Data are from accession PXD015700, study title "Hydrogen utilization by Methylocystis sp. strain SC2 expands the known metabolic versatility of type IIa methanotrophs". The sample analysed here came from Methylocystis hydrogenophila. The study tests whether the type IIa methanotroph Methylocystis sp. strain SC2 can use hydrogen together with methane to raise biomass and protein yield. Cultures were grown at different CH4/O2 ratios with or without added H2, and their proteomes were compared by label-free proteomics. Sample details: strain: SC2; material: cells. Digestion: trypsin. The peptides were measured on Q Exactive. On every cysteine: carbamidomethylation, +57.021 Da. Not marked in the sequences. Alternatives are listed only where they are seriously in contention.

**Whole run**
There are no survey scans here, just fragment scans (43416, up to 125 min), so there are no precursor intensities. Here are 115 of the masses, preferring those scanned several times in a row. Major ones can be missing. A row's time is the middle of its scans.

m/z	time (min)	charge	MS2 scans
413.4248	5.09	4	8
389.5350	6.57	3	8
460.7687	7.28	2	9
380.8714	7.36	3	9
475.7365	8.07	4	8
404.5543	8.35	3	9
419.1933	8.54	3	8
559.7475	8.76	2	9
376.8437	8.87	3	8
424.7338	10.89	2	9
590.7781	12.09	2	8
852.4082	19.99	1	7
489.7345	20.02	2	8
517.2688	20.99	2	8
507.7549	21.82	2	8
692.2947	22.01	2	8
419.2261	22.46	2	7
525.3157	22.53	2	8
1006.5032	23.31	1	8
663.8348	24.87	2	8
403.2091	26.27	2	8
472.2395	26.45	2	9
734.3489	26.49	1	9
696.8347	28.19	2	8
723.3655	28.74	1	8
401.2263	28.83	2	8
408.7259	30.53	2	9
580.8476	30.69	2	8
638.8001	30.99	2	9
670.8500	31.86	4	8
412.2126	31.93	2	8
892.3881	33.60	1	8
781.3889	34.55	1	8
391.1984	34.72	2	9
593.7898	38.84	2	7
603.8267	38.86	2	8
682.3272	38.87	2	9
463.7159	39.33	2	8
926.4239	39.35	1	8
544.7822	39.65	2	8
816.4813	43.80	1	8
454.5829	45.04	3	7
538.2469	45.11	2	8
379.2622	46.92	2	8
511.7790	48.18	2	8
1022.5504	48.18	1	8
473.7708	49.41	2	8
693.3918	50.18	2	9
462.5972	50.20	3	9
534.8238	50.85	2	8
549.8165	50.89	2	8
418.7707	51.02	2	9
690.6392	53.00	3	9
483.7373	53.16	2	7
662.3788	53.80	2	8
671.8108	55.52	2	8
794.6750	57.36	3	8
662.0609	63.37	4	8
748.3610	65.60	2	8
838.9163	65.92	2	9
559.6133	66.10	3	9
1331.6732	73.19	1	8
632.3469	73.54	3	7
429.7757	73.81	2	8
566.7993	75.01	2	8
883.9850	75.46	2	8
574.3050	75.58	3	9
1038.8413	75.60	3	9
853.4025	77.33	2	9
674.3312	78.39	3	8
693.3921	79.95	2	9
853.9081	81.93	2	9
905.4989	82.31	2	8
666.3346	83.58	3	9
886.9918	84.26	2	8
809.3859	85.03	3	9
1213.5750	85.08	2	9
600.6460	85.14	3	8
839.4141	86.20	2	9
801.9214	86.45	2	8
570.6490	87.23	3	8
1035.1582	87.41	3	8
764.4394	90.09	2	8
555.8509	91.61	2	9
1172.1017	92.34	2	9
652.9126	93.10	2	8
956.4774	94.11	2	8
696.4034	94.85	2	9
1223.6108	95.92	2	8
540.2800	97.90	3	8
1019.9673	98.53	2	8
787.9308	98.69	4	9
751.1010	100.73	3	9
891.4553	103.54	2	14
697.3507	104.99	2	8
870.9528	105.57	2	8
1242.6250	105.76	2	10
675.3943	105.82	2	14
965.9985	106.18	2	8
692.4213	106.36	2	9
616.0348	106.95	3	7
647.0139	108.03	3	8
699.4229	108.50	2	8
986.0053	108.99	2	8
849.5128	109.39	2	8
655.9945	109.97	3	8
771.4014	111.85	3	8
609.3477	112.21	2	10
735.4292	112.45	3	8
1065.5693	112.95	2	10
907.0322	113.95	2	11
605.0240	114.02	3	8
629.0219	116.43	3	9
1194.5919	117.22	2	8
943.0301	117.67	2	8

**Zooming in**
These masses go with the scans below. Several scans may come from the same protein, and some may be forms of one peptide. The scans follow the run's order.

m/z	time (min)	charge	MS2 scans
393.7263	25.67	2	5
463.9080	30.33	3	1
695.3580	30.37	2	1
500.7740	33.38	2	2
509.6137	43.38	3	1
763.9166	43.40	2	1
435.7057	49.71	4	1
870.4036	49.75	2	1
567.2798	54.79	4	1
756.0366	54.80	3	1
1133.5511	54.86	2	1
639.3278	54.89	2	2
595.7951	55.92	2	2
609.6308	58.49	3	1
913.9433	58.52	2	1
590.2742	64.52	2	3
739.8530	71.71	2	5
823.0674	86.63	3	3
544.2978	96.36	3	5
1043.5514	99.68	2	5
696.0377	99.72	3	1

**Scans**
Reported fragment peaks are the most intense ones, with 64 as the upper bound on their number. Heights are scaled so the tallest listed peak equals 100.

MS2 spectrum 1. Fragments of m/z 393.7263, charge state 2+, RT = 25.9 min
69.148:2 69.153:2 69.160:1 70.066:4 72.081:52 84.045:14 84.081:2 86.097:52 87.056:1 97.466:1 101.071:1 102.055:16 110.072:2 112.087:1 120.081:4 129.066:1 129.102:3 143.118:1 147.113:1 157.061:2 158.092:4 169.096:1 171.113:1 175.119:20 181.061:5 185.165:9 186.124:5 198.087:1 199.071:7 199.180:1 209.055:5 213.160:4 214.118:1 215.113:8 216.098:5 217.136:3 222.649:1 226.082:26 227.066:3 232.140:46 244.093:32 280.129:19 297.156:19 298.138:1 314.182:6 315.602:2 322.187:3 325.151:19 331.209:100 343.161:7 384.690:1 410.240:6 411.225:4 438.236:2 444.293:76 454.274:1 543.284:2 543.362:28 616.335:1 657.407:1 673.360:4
Peptide call: ENVIVGR
Certainty: 99%
Protein: DNA-directed RNA polymerase subunit beta' (rpoC, A0A3G8M113, Methylocystis rosea)
Peaks accounted for:
y3 331.209
y4 444.293
immonium V 72.081
immonium L/I 86.097
y2 232.140
b2 244.093
y5 543.362
b2-H2O 226.082
y1 175.119
b3-H2O 325.151
a1 102.055
immonium E-H2O 84.045
int(VI-CO) 185.165
y2-NH3 215.113
b3 343.161
y3-NH3 314.182
int(NV-CO) 186.124
a2 216.098
y1-NH3 158.092
int(VI) 213.160
b2-NH3 227.066
b4-H2O 438.236
y4++ 222.649
immonium R-NH3 112.087
y6 657.407
immonium N 87.056
int(NV) 214.118

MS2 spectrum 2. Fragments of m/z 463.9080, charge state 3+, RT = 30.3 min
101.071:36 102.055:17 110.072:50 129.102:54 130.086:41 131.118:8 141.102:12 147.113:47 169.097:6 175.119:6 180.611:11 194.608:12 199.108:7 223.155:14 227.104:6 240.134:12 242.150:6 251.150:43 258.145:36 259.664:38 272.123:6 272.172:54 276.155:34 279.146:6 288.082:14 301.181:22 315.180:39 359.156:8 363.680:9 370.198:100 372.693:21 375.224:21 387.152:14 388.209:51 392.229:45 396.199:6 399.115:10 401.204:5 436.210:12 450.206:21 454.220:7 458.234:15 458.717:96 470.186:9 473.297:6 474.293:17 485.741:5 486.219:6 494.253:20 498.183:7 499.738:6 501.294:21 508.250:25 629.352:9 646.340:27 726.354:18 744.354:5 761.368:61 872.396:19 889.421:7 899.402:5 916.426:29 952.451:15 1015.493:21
Peptide call: HIHLQDGDVVEK
Certainty: 99%
Protein: DNA-directed RNA polymerase subunit beta' (rpoC, A0A3G8M113, Methylocystis rosea)
Peaks accounted for:
b3-H2O 370.198
b8++ 458.717
y7 761.368
y1-H2O 129.102
b3 388.209
immonium H 110.072
y1 147.113
b2 251.150
y1-NH3 130.086
b5++ 315.180
immonium Q 101.071
y2-H2O 258.145
y2 276.155
b8 916.426
y6 646.340
b9++ 508.250
y3 375.224
b4 501.294
b8-NH3++ 450.206
b6++ 372.693
b9 1015.493
y8-NH3 872.396
immonium E 102.055
y4 474.293
prec-NH3+++ 458.234
a2 223.155
int(DGD) 288.082
int(DGDV) 387.152
y8-H2O++ 436.210
b3++ 194.608
b5 629.352
y8 889.421
int(LQ) 242.150
b9-NH3++ 499.738
int(GDV) 272.123
a4 473.297
b8-NH3 899.402
b7++ 401.204

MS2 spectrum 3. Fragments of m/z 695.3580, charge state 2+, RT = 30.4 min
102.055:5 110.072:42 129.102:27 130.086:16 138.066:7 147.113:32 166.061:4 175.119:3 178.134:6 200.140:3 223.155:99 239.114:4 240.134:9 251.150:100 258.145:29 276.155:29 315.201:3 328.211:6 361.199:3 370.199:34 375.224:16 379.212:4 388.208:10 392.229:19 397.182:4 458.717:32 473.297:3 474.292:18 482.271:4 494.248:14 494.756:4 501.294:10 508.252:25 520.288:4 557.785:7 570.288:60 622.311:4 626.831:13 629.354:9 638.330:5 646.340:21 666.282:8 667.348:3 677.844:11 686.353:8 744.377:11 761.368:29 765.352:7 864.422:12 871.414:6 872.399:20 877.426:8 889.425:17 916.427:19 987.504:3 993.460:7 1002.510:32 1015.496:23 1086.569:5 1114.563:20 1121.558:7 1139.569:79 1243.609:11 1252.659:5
Same neutral mass as scan 2, at another charge and at about the same time. Recurring here: that scan's b9++, y1, y2, y3, y4, y6, y7 and y8.
Peptide call: HIHLQDGDVVEK
Certainty: 99%
Protein: DNA-directed RNA polymerase subunit beta' (rpoC, A0A3G8M113, Methylocystis rosea)
Peaks accounted for:
b2 251.150
a2 223.155
y10 1139.569
y10++ 570.288
immonium H 110.072
b3-H2O 370.199
y9 1002.510
b8++ 458.717
y1 147.113
y2-H2O 258.145
y2 276.155
y7 761.368
y1-H2O 129.102
b9++ 508.252
b9 1015.496
y6 646.340
y8-NH3 872.399
b10 1114.563
b8 916.427
y4 474.292
y8 889.425
y1-NH3 130.086
y3 375.224
y11++ 626.831
b11 1243.609
b6 744.377
b4 501.294
b3 388.208
b5 629.354
prec-H2O++ 686.353
y10-H2O 1121.558
b10++ 557.785
y8-H2O 871.414
y11 1252.659
a10 1086.569
immonium E 102.055
int(HLQ) 379.212
b11++ 622.311
a9 987.504
a4 473.297

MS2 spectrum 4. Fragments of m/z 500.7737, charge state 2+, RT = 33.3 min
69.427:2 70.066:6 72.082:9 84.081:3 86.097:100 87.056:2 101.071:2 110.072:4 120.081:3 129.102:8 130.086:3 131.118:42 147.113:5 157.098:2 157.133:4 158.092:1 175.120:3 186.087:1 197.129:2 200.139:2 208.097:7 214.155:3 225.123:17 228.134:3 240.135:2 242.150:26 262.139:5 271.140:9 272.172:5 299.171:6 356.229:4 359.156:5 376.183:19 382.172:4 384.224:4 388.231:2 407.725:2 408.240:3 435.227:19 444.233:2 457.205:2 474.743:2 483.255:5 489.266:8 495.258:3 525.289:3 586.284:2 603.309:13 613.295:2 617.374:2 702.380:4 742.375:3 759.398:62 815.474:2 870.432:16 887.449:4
Peptide call: LQGVNINDK
Certainty: 99%
Protein: DNA-directed RNA polymerase subunit beta' (rpoC, A0A3G8M113, Methylocystis rosea)
Peaks accounted for:
immonium L/I 86.097
y7 759.398
b2 242.150
y3 376.183
y8-H2O++ 435.227
b2-NH3 225.123
y8-NH3 870.432
y5 603.309
immonium V 72.082
int(GVN) 271.140
y1-H2O 129.102
y4 489.266
b3 299.171
y2 262.139
y1 147.113
y3-NH3 359.156
y6 702.380
int(GVNI) 384.224
y8 887.449
int(NI) 228.134
a2 214.155
b5-NH3 495.258
y1-NH3 130.086
y7-NH3 742.375
immonium K-NH3 84.081
y5-NH3 586.284
int(GV) 157.098
immonium N 87.056
immonium Q 101.071
y8++ 444.233
int(NIND) 457.205
int(NI-CO) 200.139
int(QG) 186.087
int(QG-CO) 158.092

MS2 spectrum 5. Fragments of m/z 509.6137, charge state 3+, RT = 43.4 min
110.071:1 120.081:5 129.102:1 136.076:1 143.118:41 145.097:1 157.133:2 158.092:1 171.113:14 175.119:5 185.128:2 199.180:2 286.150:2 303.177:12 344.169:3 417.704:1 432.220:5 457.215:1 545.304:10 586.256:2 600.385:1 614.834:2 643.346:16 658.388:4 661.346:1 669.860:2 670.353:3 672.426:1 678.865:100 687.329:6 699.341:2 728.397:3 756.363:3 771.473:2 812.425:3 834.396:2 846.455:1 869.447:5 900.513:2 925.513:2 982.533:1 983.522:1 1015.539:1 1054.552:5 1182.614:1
Peptide call: AVAGGRDELIIEQR
Certainty: 99%
Protein: DNA-directed RNA polymerase subunit beta' (rpoC, A0A3G8M113, Methylocystis rosea)
Peaks accounted for:
y12++ 678.865
a2 143.118
y11++ 643.346
b2 171.113
y2 303.177
y4 545.304
y3 432.220
y1 175.119
b9 869.447
y5 658.388
y13++ 728.397
b8 756.363
y12-NH3++ 670.353
y12-H2O++ 669.860
y2-NH3 286.150
y7 900.513
y10++ 614.834
y6 771.473
b10 982.533
y8 1015.539
y1-NH3 158.092

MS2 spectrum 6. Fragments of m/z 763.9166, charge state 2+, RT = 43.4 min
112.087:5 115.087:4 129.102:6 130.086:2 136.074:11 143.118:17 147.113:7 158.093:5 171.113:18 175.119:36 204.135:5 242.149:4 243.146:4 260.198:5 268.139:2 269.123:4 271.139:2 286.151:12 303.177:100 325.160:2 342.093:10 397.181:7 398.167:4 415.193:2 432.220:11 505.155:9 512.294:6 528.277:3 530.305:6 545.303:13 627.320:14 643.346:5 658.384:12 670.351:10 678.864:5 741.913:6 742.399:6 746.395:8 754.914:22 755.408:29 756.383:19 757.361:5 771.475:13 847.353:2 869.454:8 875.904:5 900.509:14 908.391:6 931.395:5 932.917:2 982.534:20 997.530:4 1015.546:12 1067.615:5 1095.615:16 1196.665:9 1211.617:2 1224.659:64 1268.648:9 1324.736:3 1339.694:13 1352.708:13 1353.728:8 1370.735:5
Same neutral mass as scan 5, in a different charge state and at about the same time. The peaks in common include scan 5's y3, y4, y5, y6, y7, y8, y11++ and y12++.
Peptide call: AVAGGRDELIIEQR
Certainty: 99%
Protein: DNA-directed RNA polymerase subunit beta' (rpoC, A0A3G8M113, Methylocystis rosea)
Peaks accounted for:
y2 303.177
b12 1224.659
y1 175.119
prec-NH3++ 755.408
prec-H2O++ 754.914
b10 982.534
b2 171.113
a2 143.118
b11 1095.615
b7 627.320
y7 900.509
b13 1352.708
y12-NH3 1339.694
y6 771.475
y4 545.303
y8 1015.546
y2-NH3 286.151
y5 658.384
y3 432.220
y12-NH3++ 670.351
a12 1196.665
y11-NH3 1268.648
b9 869.454
b6 512.294
y11++ 643.346
y1-NH3 158.093
immonium R-NH3 112.087
a11 1067.615
y12++ 678.864
y8-H2O 997.530
b3 242.149
y4-NH3 528.277
y3-NH3 415.193

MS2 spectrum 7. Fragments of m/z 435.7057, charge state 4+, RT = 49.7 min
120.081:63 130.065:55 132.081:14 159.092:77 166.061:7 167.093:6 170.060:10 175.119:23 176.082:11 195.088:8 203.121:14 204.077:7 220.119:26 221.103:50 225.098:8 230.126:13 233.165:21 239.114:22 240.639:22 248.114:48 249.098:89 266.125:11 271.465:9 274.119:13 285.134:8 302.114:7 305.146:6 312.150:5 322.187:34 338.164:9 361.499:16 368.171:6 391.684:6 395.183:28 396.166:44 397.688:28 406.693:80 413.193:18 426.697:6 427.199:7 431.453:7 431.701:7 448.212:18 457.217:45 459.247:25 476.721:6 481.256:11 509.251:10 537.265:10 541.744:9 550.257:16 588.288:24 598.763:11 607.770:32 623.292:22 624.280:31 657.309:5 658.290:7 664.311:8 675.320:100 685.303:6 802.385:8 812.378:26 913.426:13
Peptide call: QHFIDWTHSEHFR
Certainty: 99%
Protein: Antibiotic biosynthesis monooxygenase (EHO51_17270, A0A3G8MAU1, Methylocystis rosea)
Peaks accounted for:
y5 675.320
b2-NH3 249.098
y6++ 406.693
immonium W 159.092
immonium F 120.081
int(TH-H2O) 221.103
b2-H2O 248.114
y7++ 457.217
b3-NH3 396.166
y2 322.187
y9++ 607.770
b5-NH3 624.280
b3-H2O 395.183
y6-H2O++ 397.688
y6 812.378
y3 459.247
y4 588.288
y1 175.119
int(TH) 239.114
b5-H2O 623.292
b3 413.193
y7-H2O++ 448.212
y8++ 550.257
y7 913.426
int(DW-CO) 274.119
y3++ 230.126
b2 266.125
y9-H2O++ 598.763
b4-NH3 509.251
y6+++ 271.465
y8-NH3++ 541.744
y5++ 338.164
int(HF) 285.134
int(HS) 225.098
y10++ 664.311
int(DW) 302.114
prec-NH3++++ iso1 431.701
y5-NH3 658.290
prec-NH3++++ 431.453
y7+++ 305.146
y5-H2O 657.309
b5-H2O++ 312.150

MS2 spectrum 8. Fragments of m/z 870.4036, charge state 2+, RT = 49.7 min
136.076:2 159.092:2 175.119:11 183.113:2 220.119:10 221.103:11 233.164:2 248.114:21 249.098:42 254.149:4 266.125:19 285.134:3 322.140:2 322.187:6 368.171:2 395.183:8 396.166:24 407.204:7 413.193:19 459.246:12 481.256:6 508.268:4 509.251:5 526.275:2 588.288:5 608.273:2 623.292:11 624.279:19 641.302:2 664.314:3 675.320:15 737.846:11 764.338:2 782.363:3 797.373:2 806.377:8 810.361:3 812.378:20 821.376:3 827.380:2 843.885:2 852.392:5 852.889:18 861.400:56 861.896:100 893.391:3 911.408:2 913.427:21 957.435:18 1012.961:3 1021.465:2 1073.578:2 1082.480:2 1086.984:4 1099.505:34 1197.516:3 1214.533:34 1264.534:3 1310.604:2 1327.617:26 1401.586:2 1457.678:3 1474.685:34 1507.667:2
Same neutral mass as scan 7, at another charge and at about the same time. The peaks in common include that scan's y1, y2, y3, y4, y5, y6, y7 and y10++.
Peptide call: QHFIDWTHSEHFR
Certainty: 99%
Protein: Antibiotic biosynthesis monooxygenase (EHO51_17270, A0A3G8MAU1, Methylocystis rosea)
Peaks accounted for:
prec-NH3++ 861.896
prec-H2O++ 861.400
b2-NH3 249.098
y9 1214.533
y11 1474.685
y8 1099.505
y10 1327.617
b3-NH3 396.166
b2-H2O 248.114
y7 913.427
y6 812.378
b5-NH3 624.279
b2 266.125
b3 413.193
y5 675.320
y3 459.246
b5-H2O 623.292
y11++ 737.846
y1 175.119
b3-H2O 395.183
y12++ 806.377
y2 322.187
y4 588.288
b4-NH3 509.251
b4-H2O 508.268
y9-NH3 1197.516
int(HF) 285.134
y10++ 664.314
b10-NH3 1264.534
b6-NH3 810.361
b7-NH3 911.408
y12-H2O++ 797.373
b5 641.302
b4 526.275
immonium W 159.092
y8-NH3 1082.480
b6 827.380
b11-NH3 1401.586

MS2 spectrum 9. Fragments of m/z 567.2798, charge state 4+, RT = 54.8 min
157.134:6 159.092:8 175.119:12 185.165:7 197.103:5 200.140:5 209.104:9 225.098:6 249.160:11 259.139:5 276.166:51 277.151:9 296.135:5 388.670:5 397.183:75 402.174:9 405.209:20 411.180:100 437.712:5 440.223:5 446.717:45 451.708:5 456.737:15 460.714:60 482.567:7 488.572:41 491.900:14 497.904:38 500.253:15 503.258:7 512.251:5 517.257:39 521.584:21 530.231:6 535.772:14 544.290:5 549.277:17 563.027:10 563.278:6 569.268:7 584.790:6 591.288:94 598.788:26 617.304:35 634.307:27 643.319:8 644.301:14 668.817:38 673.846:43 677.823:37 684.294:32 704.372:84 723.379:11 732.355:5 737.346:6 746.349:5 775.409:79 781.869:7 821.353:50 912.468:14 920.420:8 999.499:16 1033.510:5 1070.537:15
Peptide call: GPEREDHVLYASHALWETR
Certainty: 99%
Protein: Antibiotic biosynthesis monooxygenase (EHO51_17270, A0A3G8MAU1, Methylocystis rosea)
Peaks accounted for:
b7++ 411.180
y4 591.288
y5 704.372
y6 775.409
b8++ 460.714
y2 276.166
b7 821.353
y11++ 673.846
b9++ 517.257
b12-H2O++ 668.817
b13+++ 497.904
b12++ 677.823
y10++ 617.304
b6 684.294
b11++ 634.307
b10++ 598.788
b14+++ 521.584
y3 405.209
y8 999.499
y9 1070.537
y7++ 456.737
y8++ 500.253
y9++ 535.772
y7 912.468
y1 175.119
y12++ 723.379
prec-NH3++++ 563.027
int(HA) 209.104
b7-H2O++ 402.174
b8 920.420
immonium W 159.092
b14++ 781.869
b5 569.268
prec-NH3++++ iso1 563.278
int(SH) 225.098
b13-H2O++ 737.346
b13++ 746.349
int(SH-CO) 197.103
b8-H2O++ 451.708
int(ASH) 296.135
b9 1033.510
y2-NH3 259.139
b4 440.223

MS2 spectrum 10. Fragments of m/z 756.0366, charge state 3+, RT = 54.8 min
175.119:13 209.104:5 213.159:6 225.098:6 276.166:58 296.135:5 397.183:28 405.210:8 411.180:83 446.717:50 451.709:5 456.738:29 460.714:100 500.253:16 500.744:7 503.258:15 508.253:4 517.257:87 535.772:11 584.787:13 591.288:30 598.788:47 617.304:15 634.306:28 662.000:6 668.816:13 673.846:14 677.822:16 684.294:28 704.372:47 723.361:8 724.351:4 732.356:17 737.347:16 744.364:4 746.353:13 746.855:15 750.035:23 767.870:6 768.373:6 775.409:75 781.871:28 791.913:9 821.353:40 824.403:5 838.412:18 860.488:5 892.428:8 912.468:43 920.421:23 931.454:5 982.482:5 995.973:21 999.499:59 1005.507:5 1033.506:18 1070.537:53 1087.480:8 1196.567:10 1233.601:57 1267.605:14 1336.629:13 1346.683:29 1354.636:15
The same neutral mass as scan 9, in a different charge state and at about the same time. Shared peaks include that scan's y7, y7++, y8, y8++, y9, y9++, y10++ and y11++.
Peptide call: GPEREDHVLYASHALWETR
Certainty: 99%
Protein: Antibiotic biosynthesis monooxygenase (EHO51_17270, A0A3G8MAU1, Methylocystis rosea)
Peaks accounted for:
b8++ 460.714
b9++ 517.257
b7++ 411.180
y6 775.409
y8 999.499
y2 276.166
y10 1233.601
y9 1070.537
b10++ 598.788
y5 704.372
y7 912.468
b7 821.353
y4 591.288
y11 1346.683
y7++ 456.738
b11++ 634.306
b6 684.294
b14++ 781.871
prec-H2O+++ 750.035
b8 920.421
b17++ 995.973
b15++ 838.412
b9 1033.506
b13-H2O++ 737.347
b12++ 677.822
y8++ 500.253
b12 1354.636
b13++ iso1 746.855
y10++ 617.304
b11 1267.605
y11++ 673.846
b13++ 746.353
b12-H2O 1336.629
y1 175.119
b12-H2O++ 668.816
y9++ 535.772
b10 1196.567
y13++ 791.913
y3 405.210
a8 892.428
int(VL) 213.159
int(SH) 225.098
int(HA) 209.104
b16++ 931.454
y8-NH3 982.482
int(ASH) 296.135
b8-H2O++ 451.709
a9 1005.507
b9-H2O++ 508.253

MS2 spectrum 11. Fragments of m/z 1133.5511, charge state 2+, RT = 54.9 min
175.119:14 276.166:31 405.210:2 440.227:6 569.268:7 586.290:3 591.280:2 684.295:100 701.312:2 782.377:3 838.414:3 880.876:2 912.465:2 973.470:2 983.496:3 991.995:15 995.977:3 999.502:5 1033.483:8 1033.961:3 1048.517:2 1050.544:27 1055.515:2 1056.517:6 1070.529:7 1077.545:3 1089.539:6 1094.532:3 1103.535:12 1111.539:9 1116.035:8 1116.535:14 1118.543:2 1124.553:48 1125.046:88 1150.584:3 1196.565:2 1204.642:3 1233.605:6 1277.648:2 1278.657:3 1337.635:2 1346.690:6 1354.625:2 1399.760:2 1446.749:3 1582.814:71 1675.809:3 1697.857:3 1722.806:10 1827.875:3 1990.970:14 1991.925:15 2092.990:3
The same neutral mass as scan 10, at another charge and at about the same time. Recurring here: that scan's y2, y3, y4, y7, y8, y9, y10 and y11.
Peptide call: GPEREDHVLYASHALWETR
Certainty: 99%
Protein: Antibiotic biosynthesis monooxygenase (EHO51_17270, A0A3G8MAU1, Methylocystis rosea)
Peaks accounted for:
b6 684.295
prec-NH3++ 1125.046
y13 1582.814
prec-H2O++ 1124.553
y2 276.166
y16++ 991.995
y1 175.119
b17 1990.970
y9 1070.529
b5 569.268
b4 440.227
y10 1233.605
y11 1346.690
y17++ 1056.517
y8 999.502
b15++ 838.414
y16-NH3++ 983.496
b15 1675.809
b17++ 995.977
y14 1697.857
b10 1196.565
y7 912.465
b12 1354.625
y4 591.280
y3 405.210

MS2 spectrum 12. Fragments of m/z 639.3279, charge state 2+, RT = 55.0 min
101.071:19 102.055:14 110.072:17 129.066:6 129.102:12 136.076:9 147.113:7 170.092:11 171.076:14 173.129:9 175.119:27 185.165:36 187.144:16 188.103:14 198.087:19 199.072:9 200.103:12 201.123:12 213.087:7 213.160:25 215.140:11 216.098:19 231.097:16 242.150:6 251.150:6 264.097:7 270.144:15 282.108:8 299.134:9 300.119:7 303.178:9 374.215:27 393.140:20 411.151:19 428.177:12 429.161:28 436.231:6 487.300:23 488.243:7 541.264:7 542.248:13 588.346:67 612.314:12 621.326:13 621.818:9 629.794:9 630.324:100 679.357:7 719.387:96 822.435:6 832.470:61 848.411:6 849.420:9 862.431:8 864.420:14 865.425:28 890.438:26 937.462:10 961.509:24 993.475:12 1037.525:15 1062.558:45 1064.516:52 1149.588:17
Peptide call: QSTELMTLAQR
Certainty: 99%
Protein: Phasin domain-containing protein (F7D13_12300, A0ABX6EJ01, Methylocystis rosea)
Peaks accounted for:
prec-H2O++ 630.324
y6 719.387
y5 588.346
y7 832.470
y9 1062.558
b4-NH3 429.161
y1 175.119
y3 374.215
y8 961.509
y4 487.300
b2-H2O 198.087
a1 101.071
b2 216.098
y10 1149.588
int(TL-CO) 187.144
int(TE) 231.097
a2 188.103
immonium E 102.055
b5-NH3 542.248
int(AQ) 200.103
b4-H2O 428.177
int(TL) 215.140
b3-H2O 299.134
y2 303.178
b2-NH3 199.072
int(TE-H2O) 213.087
b3-NH3 300.119
b5-H2O 541.264

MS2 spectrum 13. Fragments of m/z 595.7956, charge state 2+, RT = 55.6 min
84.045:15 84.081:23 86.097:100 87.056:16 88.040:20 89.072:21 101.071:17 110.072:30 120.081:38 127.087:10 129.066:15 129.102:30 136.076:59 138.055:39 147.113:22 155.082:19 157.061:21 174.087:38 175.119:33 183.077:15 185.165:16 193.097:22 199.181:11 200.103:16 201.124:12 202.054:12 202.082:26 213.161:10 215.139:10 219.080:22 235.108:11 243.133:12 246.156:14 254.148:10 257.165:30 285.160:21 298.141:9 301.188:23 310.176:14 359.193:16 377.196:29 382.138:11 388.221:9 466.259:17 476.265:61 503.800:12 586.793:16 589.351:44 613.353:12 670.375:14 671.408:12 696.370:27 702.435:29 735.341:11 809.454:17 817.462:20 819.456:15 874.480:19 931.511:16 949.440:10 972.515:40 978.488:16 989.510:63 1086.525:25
Peptide call: NSDGDLIVMAR
Certainty: 99%
Protein: DNA-directed RNA polymerase subunit beta' (rpoC, A0A3G8M113, Methylocystis rosea)
Peaks accounted for:
immonium L/I 86.097
y9 989.510
y4 476.265
y5 589.351
a2 174.087
y1 175.119
y3 377.196
y6 702.435
b2 202.082
immonium D 88.040
y7 817.462
y8 874.480
a1 87.056
prec-H2O++ 586.793
y2 246.156

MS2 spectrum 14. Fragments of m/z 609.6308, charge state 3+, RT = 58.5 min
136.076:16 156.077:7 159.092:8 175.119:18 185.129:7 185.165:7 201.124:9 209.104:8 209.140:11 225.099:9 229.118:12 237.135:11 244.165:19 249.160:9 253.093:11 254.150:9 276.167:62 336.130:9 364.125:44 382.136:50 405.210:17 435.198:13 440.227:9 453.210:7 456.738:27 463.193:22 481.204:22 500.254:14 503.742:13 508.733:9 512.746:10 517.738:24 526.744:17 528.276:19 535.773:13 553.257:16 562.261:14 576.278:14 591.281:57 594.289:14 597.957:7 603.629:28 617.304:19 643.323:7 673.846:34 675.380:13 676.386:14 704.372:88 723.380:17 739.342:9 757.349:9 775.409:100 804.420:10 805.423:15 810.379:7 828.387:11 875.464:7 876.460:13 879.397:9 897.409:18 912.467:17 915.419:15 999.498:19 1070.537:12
Against scan 11, this peptide measures about 439.22 Da lighter. The peaks in common include that scan's y1, y2, y3, y7, y8 and y9. Moved by the same mass: that scan's b10 to 757.349 (b6 here), b12 to 915.419 (b8 here).
Peptide call: EDHVLYASHALWETR
Certainty: 99%
Protein: Antibiotic biosynthesis monooxygenase (EHO51_17270, A0A3G8MAU1, Methylocystis rosea)
Peaks accounted for:
y6 775.409
y5 704.372
y2 276.167
b3 382.136
b3-H2O 364.125
y11++ 673.846
prec-H2O+++ 603.629
y7++ 456.738
b9-H2O++ 517.738
b4-H2O 463.193
b4 481.204
y13+++ 528.276
y8 999.498
y10++ 617.304
y1 175.119
b8-H2O 897.409
y7 912.467
b9++ 526.744
y3 405.210
y12++ 723.380
immonium Y 136.076
b10-H2O++ 553.257
b8 915.419
b10++ 562.261
y8++ 500.254
b5-H2O 576.278
b5 594.289
y9++ 535.773
y9 1070.537
int(HV-CO) 209.140
int(HV) 237.135
b7 828.387
int(DH) 253.093
int(SH) 225.099
b6-H2O 739.342
b6 757.349
int(HA) 209.104
immonium W 159.092
b7-H2O 810.379
a4 453.210
int(AL) 185.129

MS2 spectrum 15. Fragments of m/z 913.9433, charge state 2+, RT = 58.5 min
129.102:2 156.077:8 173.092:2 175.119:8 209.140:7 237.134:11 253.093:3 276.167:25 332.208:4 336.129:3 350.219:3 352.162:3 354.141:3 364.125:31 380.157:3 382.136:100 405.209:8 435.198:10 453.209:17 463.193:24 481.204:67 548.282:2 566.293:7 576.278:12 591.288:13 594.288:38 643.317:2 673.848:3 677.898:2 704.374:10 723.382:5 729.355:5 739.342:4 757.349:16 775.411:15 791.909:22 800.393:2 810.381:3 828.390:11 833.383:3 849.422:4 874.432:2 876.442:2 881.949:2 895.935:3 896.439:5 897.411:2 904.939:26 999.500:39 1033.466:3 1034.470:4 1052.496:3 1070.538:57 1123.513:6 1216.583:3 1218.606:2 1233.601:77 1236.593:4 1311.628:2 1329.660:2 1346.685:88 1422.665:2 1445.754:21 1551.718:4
The same neutral mass as scan 14, in a different charge state and at about the same time. The peaks in common include scan 14's y2, y3, y5, y6, y8, y9, y11++ and y12++.
Peptide call: EDHVLYASHALWETR
Certainty: 99%
Protein: Antibiotic biosynthesis monooxygenase (EHO51_17270, A0A3G8MAU1, Methylocystis rosea)
Peaks accounted for:
b3 382.136
y11 1346.685
y10 1233.601
b4 481.204
y9 1070.538
y8 999.500
b5 594.288
b3-H2O 364.125
prec-H2O++ 904.939
y2 276.167
b4-H2O 463.193
y13++ 791.909
y12 1445.754
a4 453.209
b6 757.349
y6 775.411
y4 591.288
b5-H2O 576.278
int(HV) 237.134
b7 828.390
y5 704.374
y3 405.209
y1 175.119
a5 566.293
int(HV-CO) 209.140
b10 1123.513
y12++ 723.382
a6 729.355
b6-H2O 739.342
b11 1236.593
b13 1551.718
b9-H2O 1034.470
y14++ 849.422
y11++ 673.848
a3 354.141
b7-H2O 810.381
y10-NH3 1216.583
int(DH) 253.093
int(HVL) 350.219
int(DHV) 352.162
y11-NH3 1329.660
b8-H2O 897.411
a7 800.393

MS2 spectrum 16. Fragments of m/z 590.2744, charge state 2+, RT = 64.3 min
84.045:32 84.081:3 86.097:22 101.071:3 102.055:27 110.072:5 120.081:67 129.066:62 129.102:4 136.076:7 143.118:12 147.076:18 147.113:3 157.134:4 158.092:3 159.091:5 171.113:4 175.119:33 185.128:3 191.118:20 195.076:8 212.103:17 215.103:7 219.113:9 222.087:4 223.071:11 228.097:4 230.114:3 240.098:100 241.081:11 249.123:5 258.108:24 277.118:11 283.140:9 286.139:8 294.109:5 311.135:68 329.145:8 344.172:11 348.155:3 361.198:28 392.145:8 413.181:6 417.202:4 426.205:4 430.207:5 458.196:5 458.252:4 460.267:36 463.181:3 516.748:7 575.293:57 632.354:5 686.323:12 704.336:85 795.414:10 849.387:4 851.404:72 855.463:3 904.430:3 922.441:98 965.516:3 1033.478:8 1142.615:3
Peptide call: EQAFEDVWR
Certainty: 99%
Protein: Antibiotic biosynthesis monooxygenase (EHO51_17270, A0A3G8MAU1, Methylocystis rosea)
Peaks accounted for:
b2-H2O 240.098
y7 922.441
y5 704.336
y6 851.404
b3-H2O 311.135
immonium F 120.081
y4 575.293
y3 460.267
y1 175.119
immonium E-H2O 84.045
y2 361.198
a1 102.055
b2 258.108
int(AF-CO) 191.118
y5-H2O 686.323
int(FE) 277.118
b2-NH3 241.081
y2-NH3 344.172
int(AF) 219.113
y8-NH3 1033.478
b3 329.145
int(FED) 392.145
int(DV) 215.103
y8-H2O++ 516.748
int(FE-CO) 249.123
immonium W 159.091
y6++ 426.205
y6-H2O++ 417.202
y1-NH3 158.092
int(AFED) 463.181
a2 230.114
y7-H2O 904.430
int(AFE) 348.155
immonium Q 101.071

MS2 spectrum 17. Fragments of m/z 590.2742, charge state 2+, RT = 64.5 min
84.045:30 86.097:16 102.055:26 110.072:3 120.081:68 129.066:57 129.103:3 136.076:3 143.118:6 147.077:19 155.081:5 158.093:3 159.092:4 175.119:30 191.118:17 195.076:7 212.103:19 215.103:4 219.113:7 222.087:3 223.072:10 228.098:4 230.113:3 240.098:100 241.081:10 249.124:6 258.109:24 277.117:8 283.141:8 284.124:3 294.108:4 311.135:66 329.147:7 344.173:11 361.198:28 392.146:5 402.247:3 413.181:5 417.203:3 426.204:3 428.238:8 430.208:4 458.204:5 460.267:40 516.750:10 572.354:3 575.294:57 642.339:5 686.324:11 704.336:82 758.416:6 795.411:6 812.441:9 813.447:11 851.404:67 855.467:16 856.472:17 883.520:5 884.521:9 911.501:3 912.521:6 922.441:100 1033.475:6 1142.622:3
Same precursor as scan 16 and at about the same time. Recurring here: scan 16's y1, y2, y3, y4, y5, y6, y6++ and y7.
Peptide call: EQAFEDVWR
Certainty: 99%
Protein: Antibiotic biosynthesis monooxygenase (EHO51_17270, A0A3G8MAU1, Methylocystis rosea)
Peaks accounted for:
b2-H2O 240.098
y7 922.441
y5 704.336
immonium F 120.081
y6 851.404
b3-H2O 311.135
y4 575.294
y3 460.267
y1 175.119
immonium E-H2O 84.045
y2 361.198
a1 102.055
b2 258.109
int(AF-CO) 191.118
y2-NH3 344.173
y5-H2O 686.324
b2-NH3 241.081
y8-H2O++ 516.750
int(FE) 277.117
int(AF) 219.113
b3 329.147
y8-NH3 1033.475
int(FE-CO) 249.124
b4-H2O 458.204
int(FED) 392.146
immonium W 159.092
int(DV) 215.103
y6++ 426.204
a2 230.113
y6-H2O++ 417.203
y1-NH3 158.093

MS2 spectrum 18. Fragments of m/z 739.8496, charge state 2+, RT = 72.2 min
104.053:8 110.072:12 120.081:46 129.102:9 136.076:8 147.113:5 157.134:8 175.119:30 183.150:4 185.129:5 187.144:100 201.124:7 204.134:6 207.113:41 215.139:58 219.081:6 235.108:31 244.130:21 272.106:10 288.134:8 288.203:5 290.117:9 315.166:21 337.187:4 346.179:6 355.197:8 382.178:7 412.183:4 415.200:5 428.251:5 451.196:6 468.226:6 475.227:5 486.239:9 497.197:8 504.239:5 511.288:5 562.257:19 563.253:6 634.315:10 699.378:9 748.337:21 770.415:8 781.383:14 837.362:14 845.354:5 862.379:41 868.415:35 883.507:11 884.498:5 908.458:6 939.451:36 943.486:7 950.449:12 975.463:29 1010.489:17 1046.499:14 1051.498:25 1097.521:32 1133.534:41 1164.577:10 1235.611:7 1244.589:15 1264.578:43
Peptide call: SFFSAASFQETTR
Certainty: 99%
Protein: DNA-directed RNA polymerase subunit beta' (rpoC, A0A3G8M113, Methylocystis rosea)
Peaks accounted for:
immonium F 120.081
a2 207.113
y8 939.451
y7 868.415
y10 1097.521
b2 235.108
y1 175.119
y9 1010.489
y11 1244.589
y6 781.383
y5 634.315
b3 382.178
b4-H2O 451.196

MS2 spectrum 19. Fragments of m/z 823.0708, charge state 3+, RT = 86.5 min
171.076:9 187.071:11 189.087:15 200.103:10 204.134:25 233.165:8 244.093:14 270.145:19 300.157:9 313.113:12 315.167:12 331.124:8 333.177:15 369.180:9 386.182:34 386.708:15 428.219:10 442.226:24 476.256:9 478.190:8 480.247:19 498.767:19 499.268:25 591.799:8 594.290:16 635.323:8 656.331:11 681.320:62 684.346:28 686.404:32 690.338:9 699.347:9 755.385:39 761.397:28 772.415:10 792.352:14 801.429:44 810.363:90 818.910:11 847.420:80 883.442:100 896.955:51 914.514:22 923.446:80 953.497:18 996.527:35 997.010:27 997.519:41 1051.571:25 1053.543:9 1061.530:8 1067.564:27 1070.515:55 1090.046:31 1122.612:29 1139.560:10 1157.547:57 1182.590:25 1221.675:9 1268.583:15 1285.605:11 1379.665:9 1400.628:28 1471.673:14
Peptide call: TFHIGGAAQLADQSFIESNFEGK
Certainty: 99%
Protein: DNA-directed RNA polymerase subunit beta' (rpoC, A0A3G8M113, Methylocystis rosea)
Peaks accounted for:
b9 883.442
y7 810.363
y8 923.446
y6 681.320
y10 1157.547
y9 1070.515
b8 755.385
b10 996.527
b3 386.182
b7 684.346
y12 1400.628
b11 1067.564
b12 1182.590
y2 204.134
b4 499.268
b9++ 442.226
y4 480.247
b10++ 498.767
y5 594.290
y11-NH3 1268.583
y3 333.177
y7-H2O 792.352
y13 1471.673
int(DQ) 244.093
int(DQS-H2O) 313.113
y3-H2O 315.167
int(AD) 187.071
y11 1285.605
int(AQ) 200.103
b14-H2O++ 690.338
int(LAD) 300.157
b14-H2O 1379.665
b14++ 699.347
int(DQS) 331.124
int(DQSF) 478.190
b12++ 591.799

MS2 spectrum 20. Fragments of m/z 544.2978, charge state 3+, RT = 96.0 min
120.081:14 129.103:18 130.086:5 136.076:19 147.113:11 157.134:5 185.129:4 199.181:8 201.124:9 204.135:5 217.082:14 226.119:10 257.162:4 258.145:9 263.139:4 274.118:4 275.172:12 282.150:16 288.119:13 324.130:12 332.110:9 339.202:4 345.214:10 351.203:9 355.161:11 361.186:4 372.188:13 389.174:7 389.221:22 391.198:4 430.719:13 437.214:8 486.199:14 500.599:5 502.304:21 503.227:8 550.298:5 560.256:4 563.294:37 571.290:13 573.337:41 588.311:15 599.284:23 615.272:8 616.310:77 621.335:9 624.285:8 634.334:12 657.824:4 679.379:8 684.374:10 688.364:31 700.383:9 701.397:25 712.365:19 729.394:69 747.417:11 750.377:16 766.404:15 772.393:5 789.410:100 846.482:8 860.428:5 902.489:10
Peptide call: DHAIIAEISGTVAFGK as its M+2 isotope
Certainty: 90%
Protein: DNA-directed RNA polymerase subunit beta' (rpoC, A0A3G8M113, Methylocystis rosea)
Peaks accounted for:
y1-H2O 129.103
b7 750.377
y8 766.404
immonium F 120.081
b3 324.130
y1 147.113
y3 351.203
b6 621.335
b4 437.214
y7 679.379
y2 204.135
y1-NH3 130.086
b5 550.298

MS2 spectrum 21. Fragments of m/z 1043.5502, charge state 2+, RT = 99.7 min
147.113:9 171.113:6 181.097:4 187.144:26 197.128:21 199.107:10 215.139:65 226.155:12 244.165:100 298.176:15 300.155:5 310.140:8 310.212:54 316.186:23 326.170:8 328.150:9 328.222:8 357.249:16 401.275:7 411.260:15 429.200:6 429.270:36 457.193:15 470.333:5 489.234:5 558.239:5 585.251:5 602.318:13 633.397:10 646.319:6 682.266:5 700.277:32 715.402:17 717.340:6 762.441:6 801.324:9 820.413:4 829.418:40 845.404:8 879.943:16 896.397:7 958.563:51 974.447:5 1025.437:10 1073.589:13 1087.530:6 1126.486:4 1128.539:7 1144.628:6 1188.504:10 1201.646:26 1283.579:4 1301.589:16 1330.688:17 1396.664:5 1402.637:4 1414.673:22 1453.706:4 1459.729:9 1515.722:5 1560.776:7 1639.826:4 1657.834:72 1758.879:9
Peptide call: ITITPTEEGADPVEYLIPK
Certainty: 99%
Protein: DNA-directed RNA polymerase subunit beta' (rpoC, A0A3G8M113, Methylocystis rosea)
Peaks accounted for:
y2 244.165
y15 1657.834
b2 215.139
b3-H2O 310.212
y8 958.563
y15++ 829.418
b4 429.270
y11 1201.646
a2 187.144
int(TIT) 316.186
b2-H2O 197.128
int(PVEYLI) 715.402
y12 1330.688
y16++ 879.943
y3 357.249
b4-H2O 411.260
int(PTEE) 457.193
int(TIT-H2O) 298.176
int(PVEYL) 602.318
y9 1073.589
y2-H2O 226.155
int(TP) 199.107
y5 633.397
y16 1758.879
y13 1459.729
int(PTE) 328.150
y1 147.113
int(PVE) 326.170
int(PTE-H2O) 310.140
b3 328.222
y14 1560.776
a4 401.275
b11 1128.539
y6 762.441
y10 1144.628
int(TP-CO) 171.113
int(TPTE) 429.200
y4 470.333
int(TPT) 300.155
int(PVEY) 489.234
int(PTEEGA) 585.251
y15-H2O++ 820.413
b14 1453.706
int(TP-H2O) 181.097
y15-H2O 1639.826

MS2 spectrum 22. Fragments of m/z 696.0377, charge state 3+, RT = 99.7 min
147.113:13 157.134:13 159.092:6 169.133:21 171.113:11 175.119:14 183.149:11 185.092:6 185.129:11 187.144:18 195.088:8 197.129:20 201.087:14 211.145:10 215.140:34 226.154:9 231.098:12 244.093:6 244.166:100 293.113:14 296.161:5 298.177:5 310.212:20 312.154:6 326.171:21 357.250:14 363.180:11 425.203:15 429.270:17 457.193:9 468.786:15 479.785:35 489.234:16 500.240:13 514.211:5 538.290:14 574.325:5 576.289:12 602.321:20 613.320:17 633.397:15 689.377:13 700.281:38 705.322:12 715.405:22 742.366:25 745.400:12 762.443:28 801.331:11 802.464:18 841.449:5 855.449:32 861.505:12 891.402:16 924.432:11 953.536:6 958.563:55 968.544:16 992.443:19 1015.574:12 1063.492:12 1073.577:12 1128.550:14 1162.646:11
Same neutral mass as scan 21, in a different charge state and at about the same time. The peaks in common include scan 21's b11, y1, y2, y3, y5, y6, y8 and y9.
Peptide call: ITITPTEEGADPVEYLIPK
Certainty: 99%
Protein: DNA-directed RNA polymerase subunit beta' (rpoC, A0A3G8M113, Methylocystis rosea)
Peaks accounted for:
y2 244.166
y8 958.563
y8++ 479.785
b2 215.140
y6 762.443
int(PVEYLI) 715.405
int(PVE) 326.171
int(PVEYL) 602.321
b2-H2O 197.129
b3-H2O 310.212
a2 187.144
b4 429.270
int(PVEY) 489.234
y5 633.397
b11 1128.550
y3 357.250
y1 147.113
y7 861.505
y9 1073.577
y2-H2O 226.154
int(PTEE) 457.193
int(DPV) 312.154
int(GAD) 244.093
int(PTEEG) 514.211

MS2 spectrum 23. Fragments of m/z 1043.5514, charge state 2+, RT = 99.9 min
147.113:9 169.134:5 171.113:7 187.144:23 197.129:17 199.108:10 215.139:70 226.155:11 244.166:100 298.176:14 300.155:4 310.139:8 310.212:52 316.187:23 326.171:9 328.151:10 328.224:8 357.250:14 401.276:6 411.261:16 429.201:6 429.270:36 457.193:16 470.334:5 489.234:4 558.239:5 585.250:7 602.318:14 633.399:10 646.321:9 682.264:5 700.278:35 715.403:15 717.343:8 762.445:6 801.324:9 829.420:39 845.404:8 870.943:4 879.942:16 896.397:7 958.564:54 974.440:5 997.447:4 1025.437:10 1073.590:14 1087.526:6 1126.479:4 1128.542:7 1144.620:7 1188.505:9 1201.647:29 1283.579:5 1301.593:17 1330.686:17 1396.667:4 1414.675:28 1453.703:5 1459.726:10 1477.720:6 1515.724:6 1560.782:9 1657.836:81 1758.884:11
Same precursor as scan 21 and at about the same time. Recurring here: scan 21's y11, y12, y13, y14, y15, y15++, y16 and y16++.
Peptide call: ITITPTEEGADPVEYLIPK
Certainty: 99%
Protein: DNA-directed RNA polymerase subunit beta' (rpoC, A0A3G8M113, Methylocystis rosea)
Peaks accounted for:
y2 244.166
y15 1657.836
b2 215.139
y8 958.564
b3-H2O 310.212
y15++ 829.420
b4 429.270
y11 1201.647
int(TIT) 316.187
a2 187.144
y12 1330.686
b2-H2O 197.129
int(PTEE) 457.193
b4-H2O 411.261
y16++ 879.942
int(PVEYLI) 715.403
int(PVEYL) 602.318
int(TIT-H2O) 298.176
y3 357.250
y9 1073.590
y2-H2O 226.155
y16 1758.884
y13 1459.726
int(PTE) 328.151
y5 633.399
int(TP) 199.108
y14 1560.782
int(PVE) 326.171
y1 147.113
int(PTE-H2O) 310.139
b3 328.224
y10 1144.620
int(TP-CO) 171.113
b11 1128.542
int(PTEEGA) 585.250
a4 401.276
y6 762.445
int(TPTE) 429.201
b14 1453.703
y4 470.334
int(PVEY) 489.234
int(TPT) 300.155
y16-H2O++ 870.943

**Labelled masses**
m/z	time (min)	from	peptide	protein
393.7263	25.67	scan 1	ENVIVGR	rpoC
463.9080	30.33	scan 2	HIHLQDGDVVEK	rpoC
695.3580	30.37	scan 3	HIHLQDGDVVEK	rpoC
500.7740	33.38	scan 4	LQGVNINDK	rpoC
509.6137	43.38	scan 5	AVAGGRDELIIEQR	rpoC
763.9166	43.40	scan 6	AVAGGRDELIIEQR	rpoC
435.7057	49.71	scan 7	QHFIDWTHSEHFR	Antibiotic biosynthesis monooxygenase (A0A3G8MAU1)
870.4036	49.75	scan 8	QHFIDWTHSEHFR	Antibiotic biosynthesis monooxygenase (A0A3G8MAU1)
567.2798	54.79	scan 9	GPEREDHVLYASHALWETR	Antibiotic biosynthesis monooxygenase (A0A3G8MAU1)
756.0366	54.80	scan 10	GPEREDHVLYASHALWETR	Antibiotic biosynthesis monooxygenase (A0A3G8MAU1)
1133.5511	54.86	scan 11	GPEREDHVLYASHALWETR	Antibiotic biosynthesis monooxygenase (A0A3G8MAU1)
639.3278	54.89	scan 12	QSTELMTLAQR	Phasin domain-containing protein (A0ABX6EJ01)
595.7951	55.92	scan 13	NSDGDLIVMAR	rpoC
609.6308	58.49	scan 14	EDHVLYASHALWETR	Antibiotic biosynthesis monooxygenase (A0A3G8MAU1)
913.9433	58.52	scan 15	EDHVLYASHALWETR	Antibiotic biosynthesis monooxygenase (A0A3G8MAU1)
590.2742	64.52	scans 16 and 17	EQAFEDVWR	Antibiotic biosynthesis monooxygenase (A0A3G8MAU1)
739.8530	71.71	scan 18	SFFSAASFQETTR	rpoC
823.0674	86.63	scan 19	TFHIGGAAQLADQSFIESNFEGK	rpoC
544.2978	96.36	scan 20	DHAIIAEISGTVAFGK as its M+2 isotope	rpoC
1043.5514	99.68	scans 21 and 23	ITITPTEEGADPVEYLIPK	rpoC
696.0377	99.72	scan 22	ITITPTEEGADPVEYLIPK	rpoC

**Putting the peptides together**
- Scans 1, 2, 3, 4, 5, 6, 13, 18, 19, 20, 21, 22 and 23: 9 peptides of DNA-directed RNA polymerase subunit beta' (rpoC, A0A3G8M113, Methylocystis rosea). These scans cover residues 931-953, 964-974, 1146-1161, 1169-1187, 1190-1201, 1238-1246, 1313-1325, 1344-1350 and 1365-1378 of its 1393 residues.
- Scans 7, 8, 9, 10, 11, 14, 15, 16 and 17: 4 peptides of Antibiotic biosynthesis monooxygenase (EHO51_17270, A0A3G8MAU1, Methylocystis rosea). These scans cover residues 15-23 and 43-74 of its 113 residues.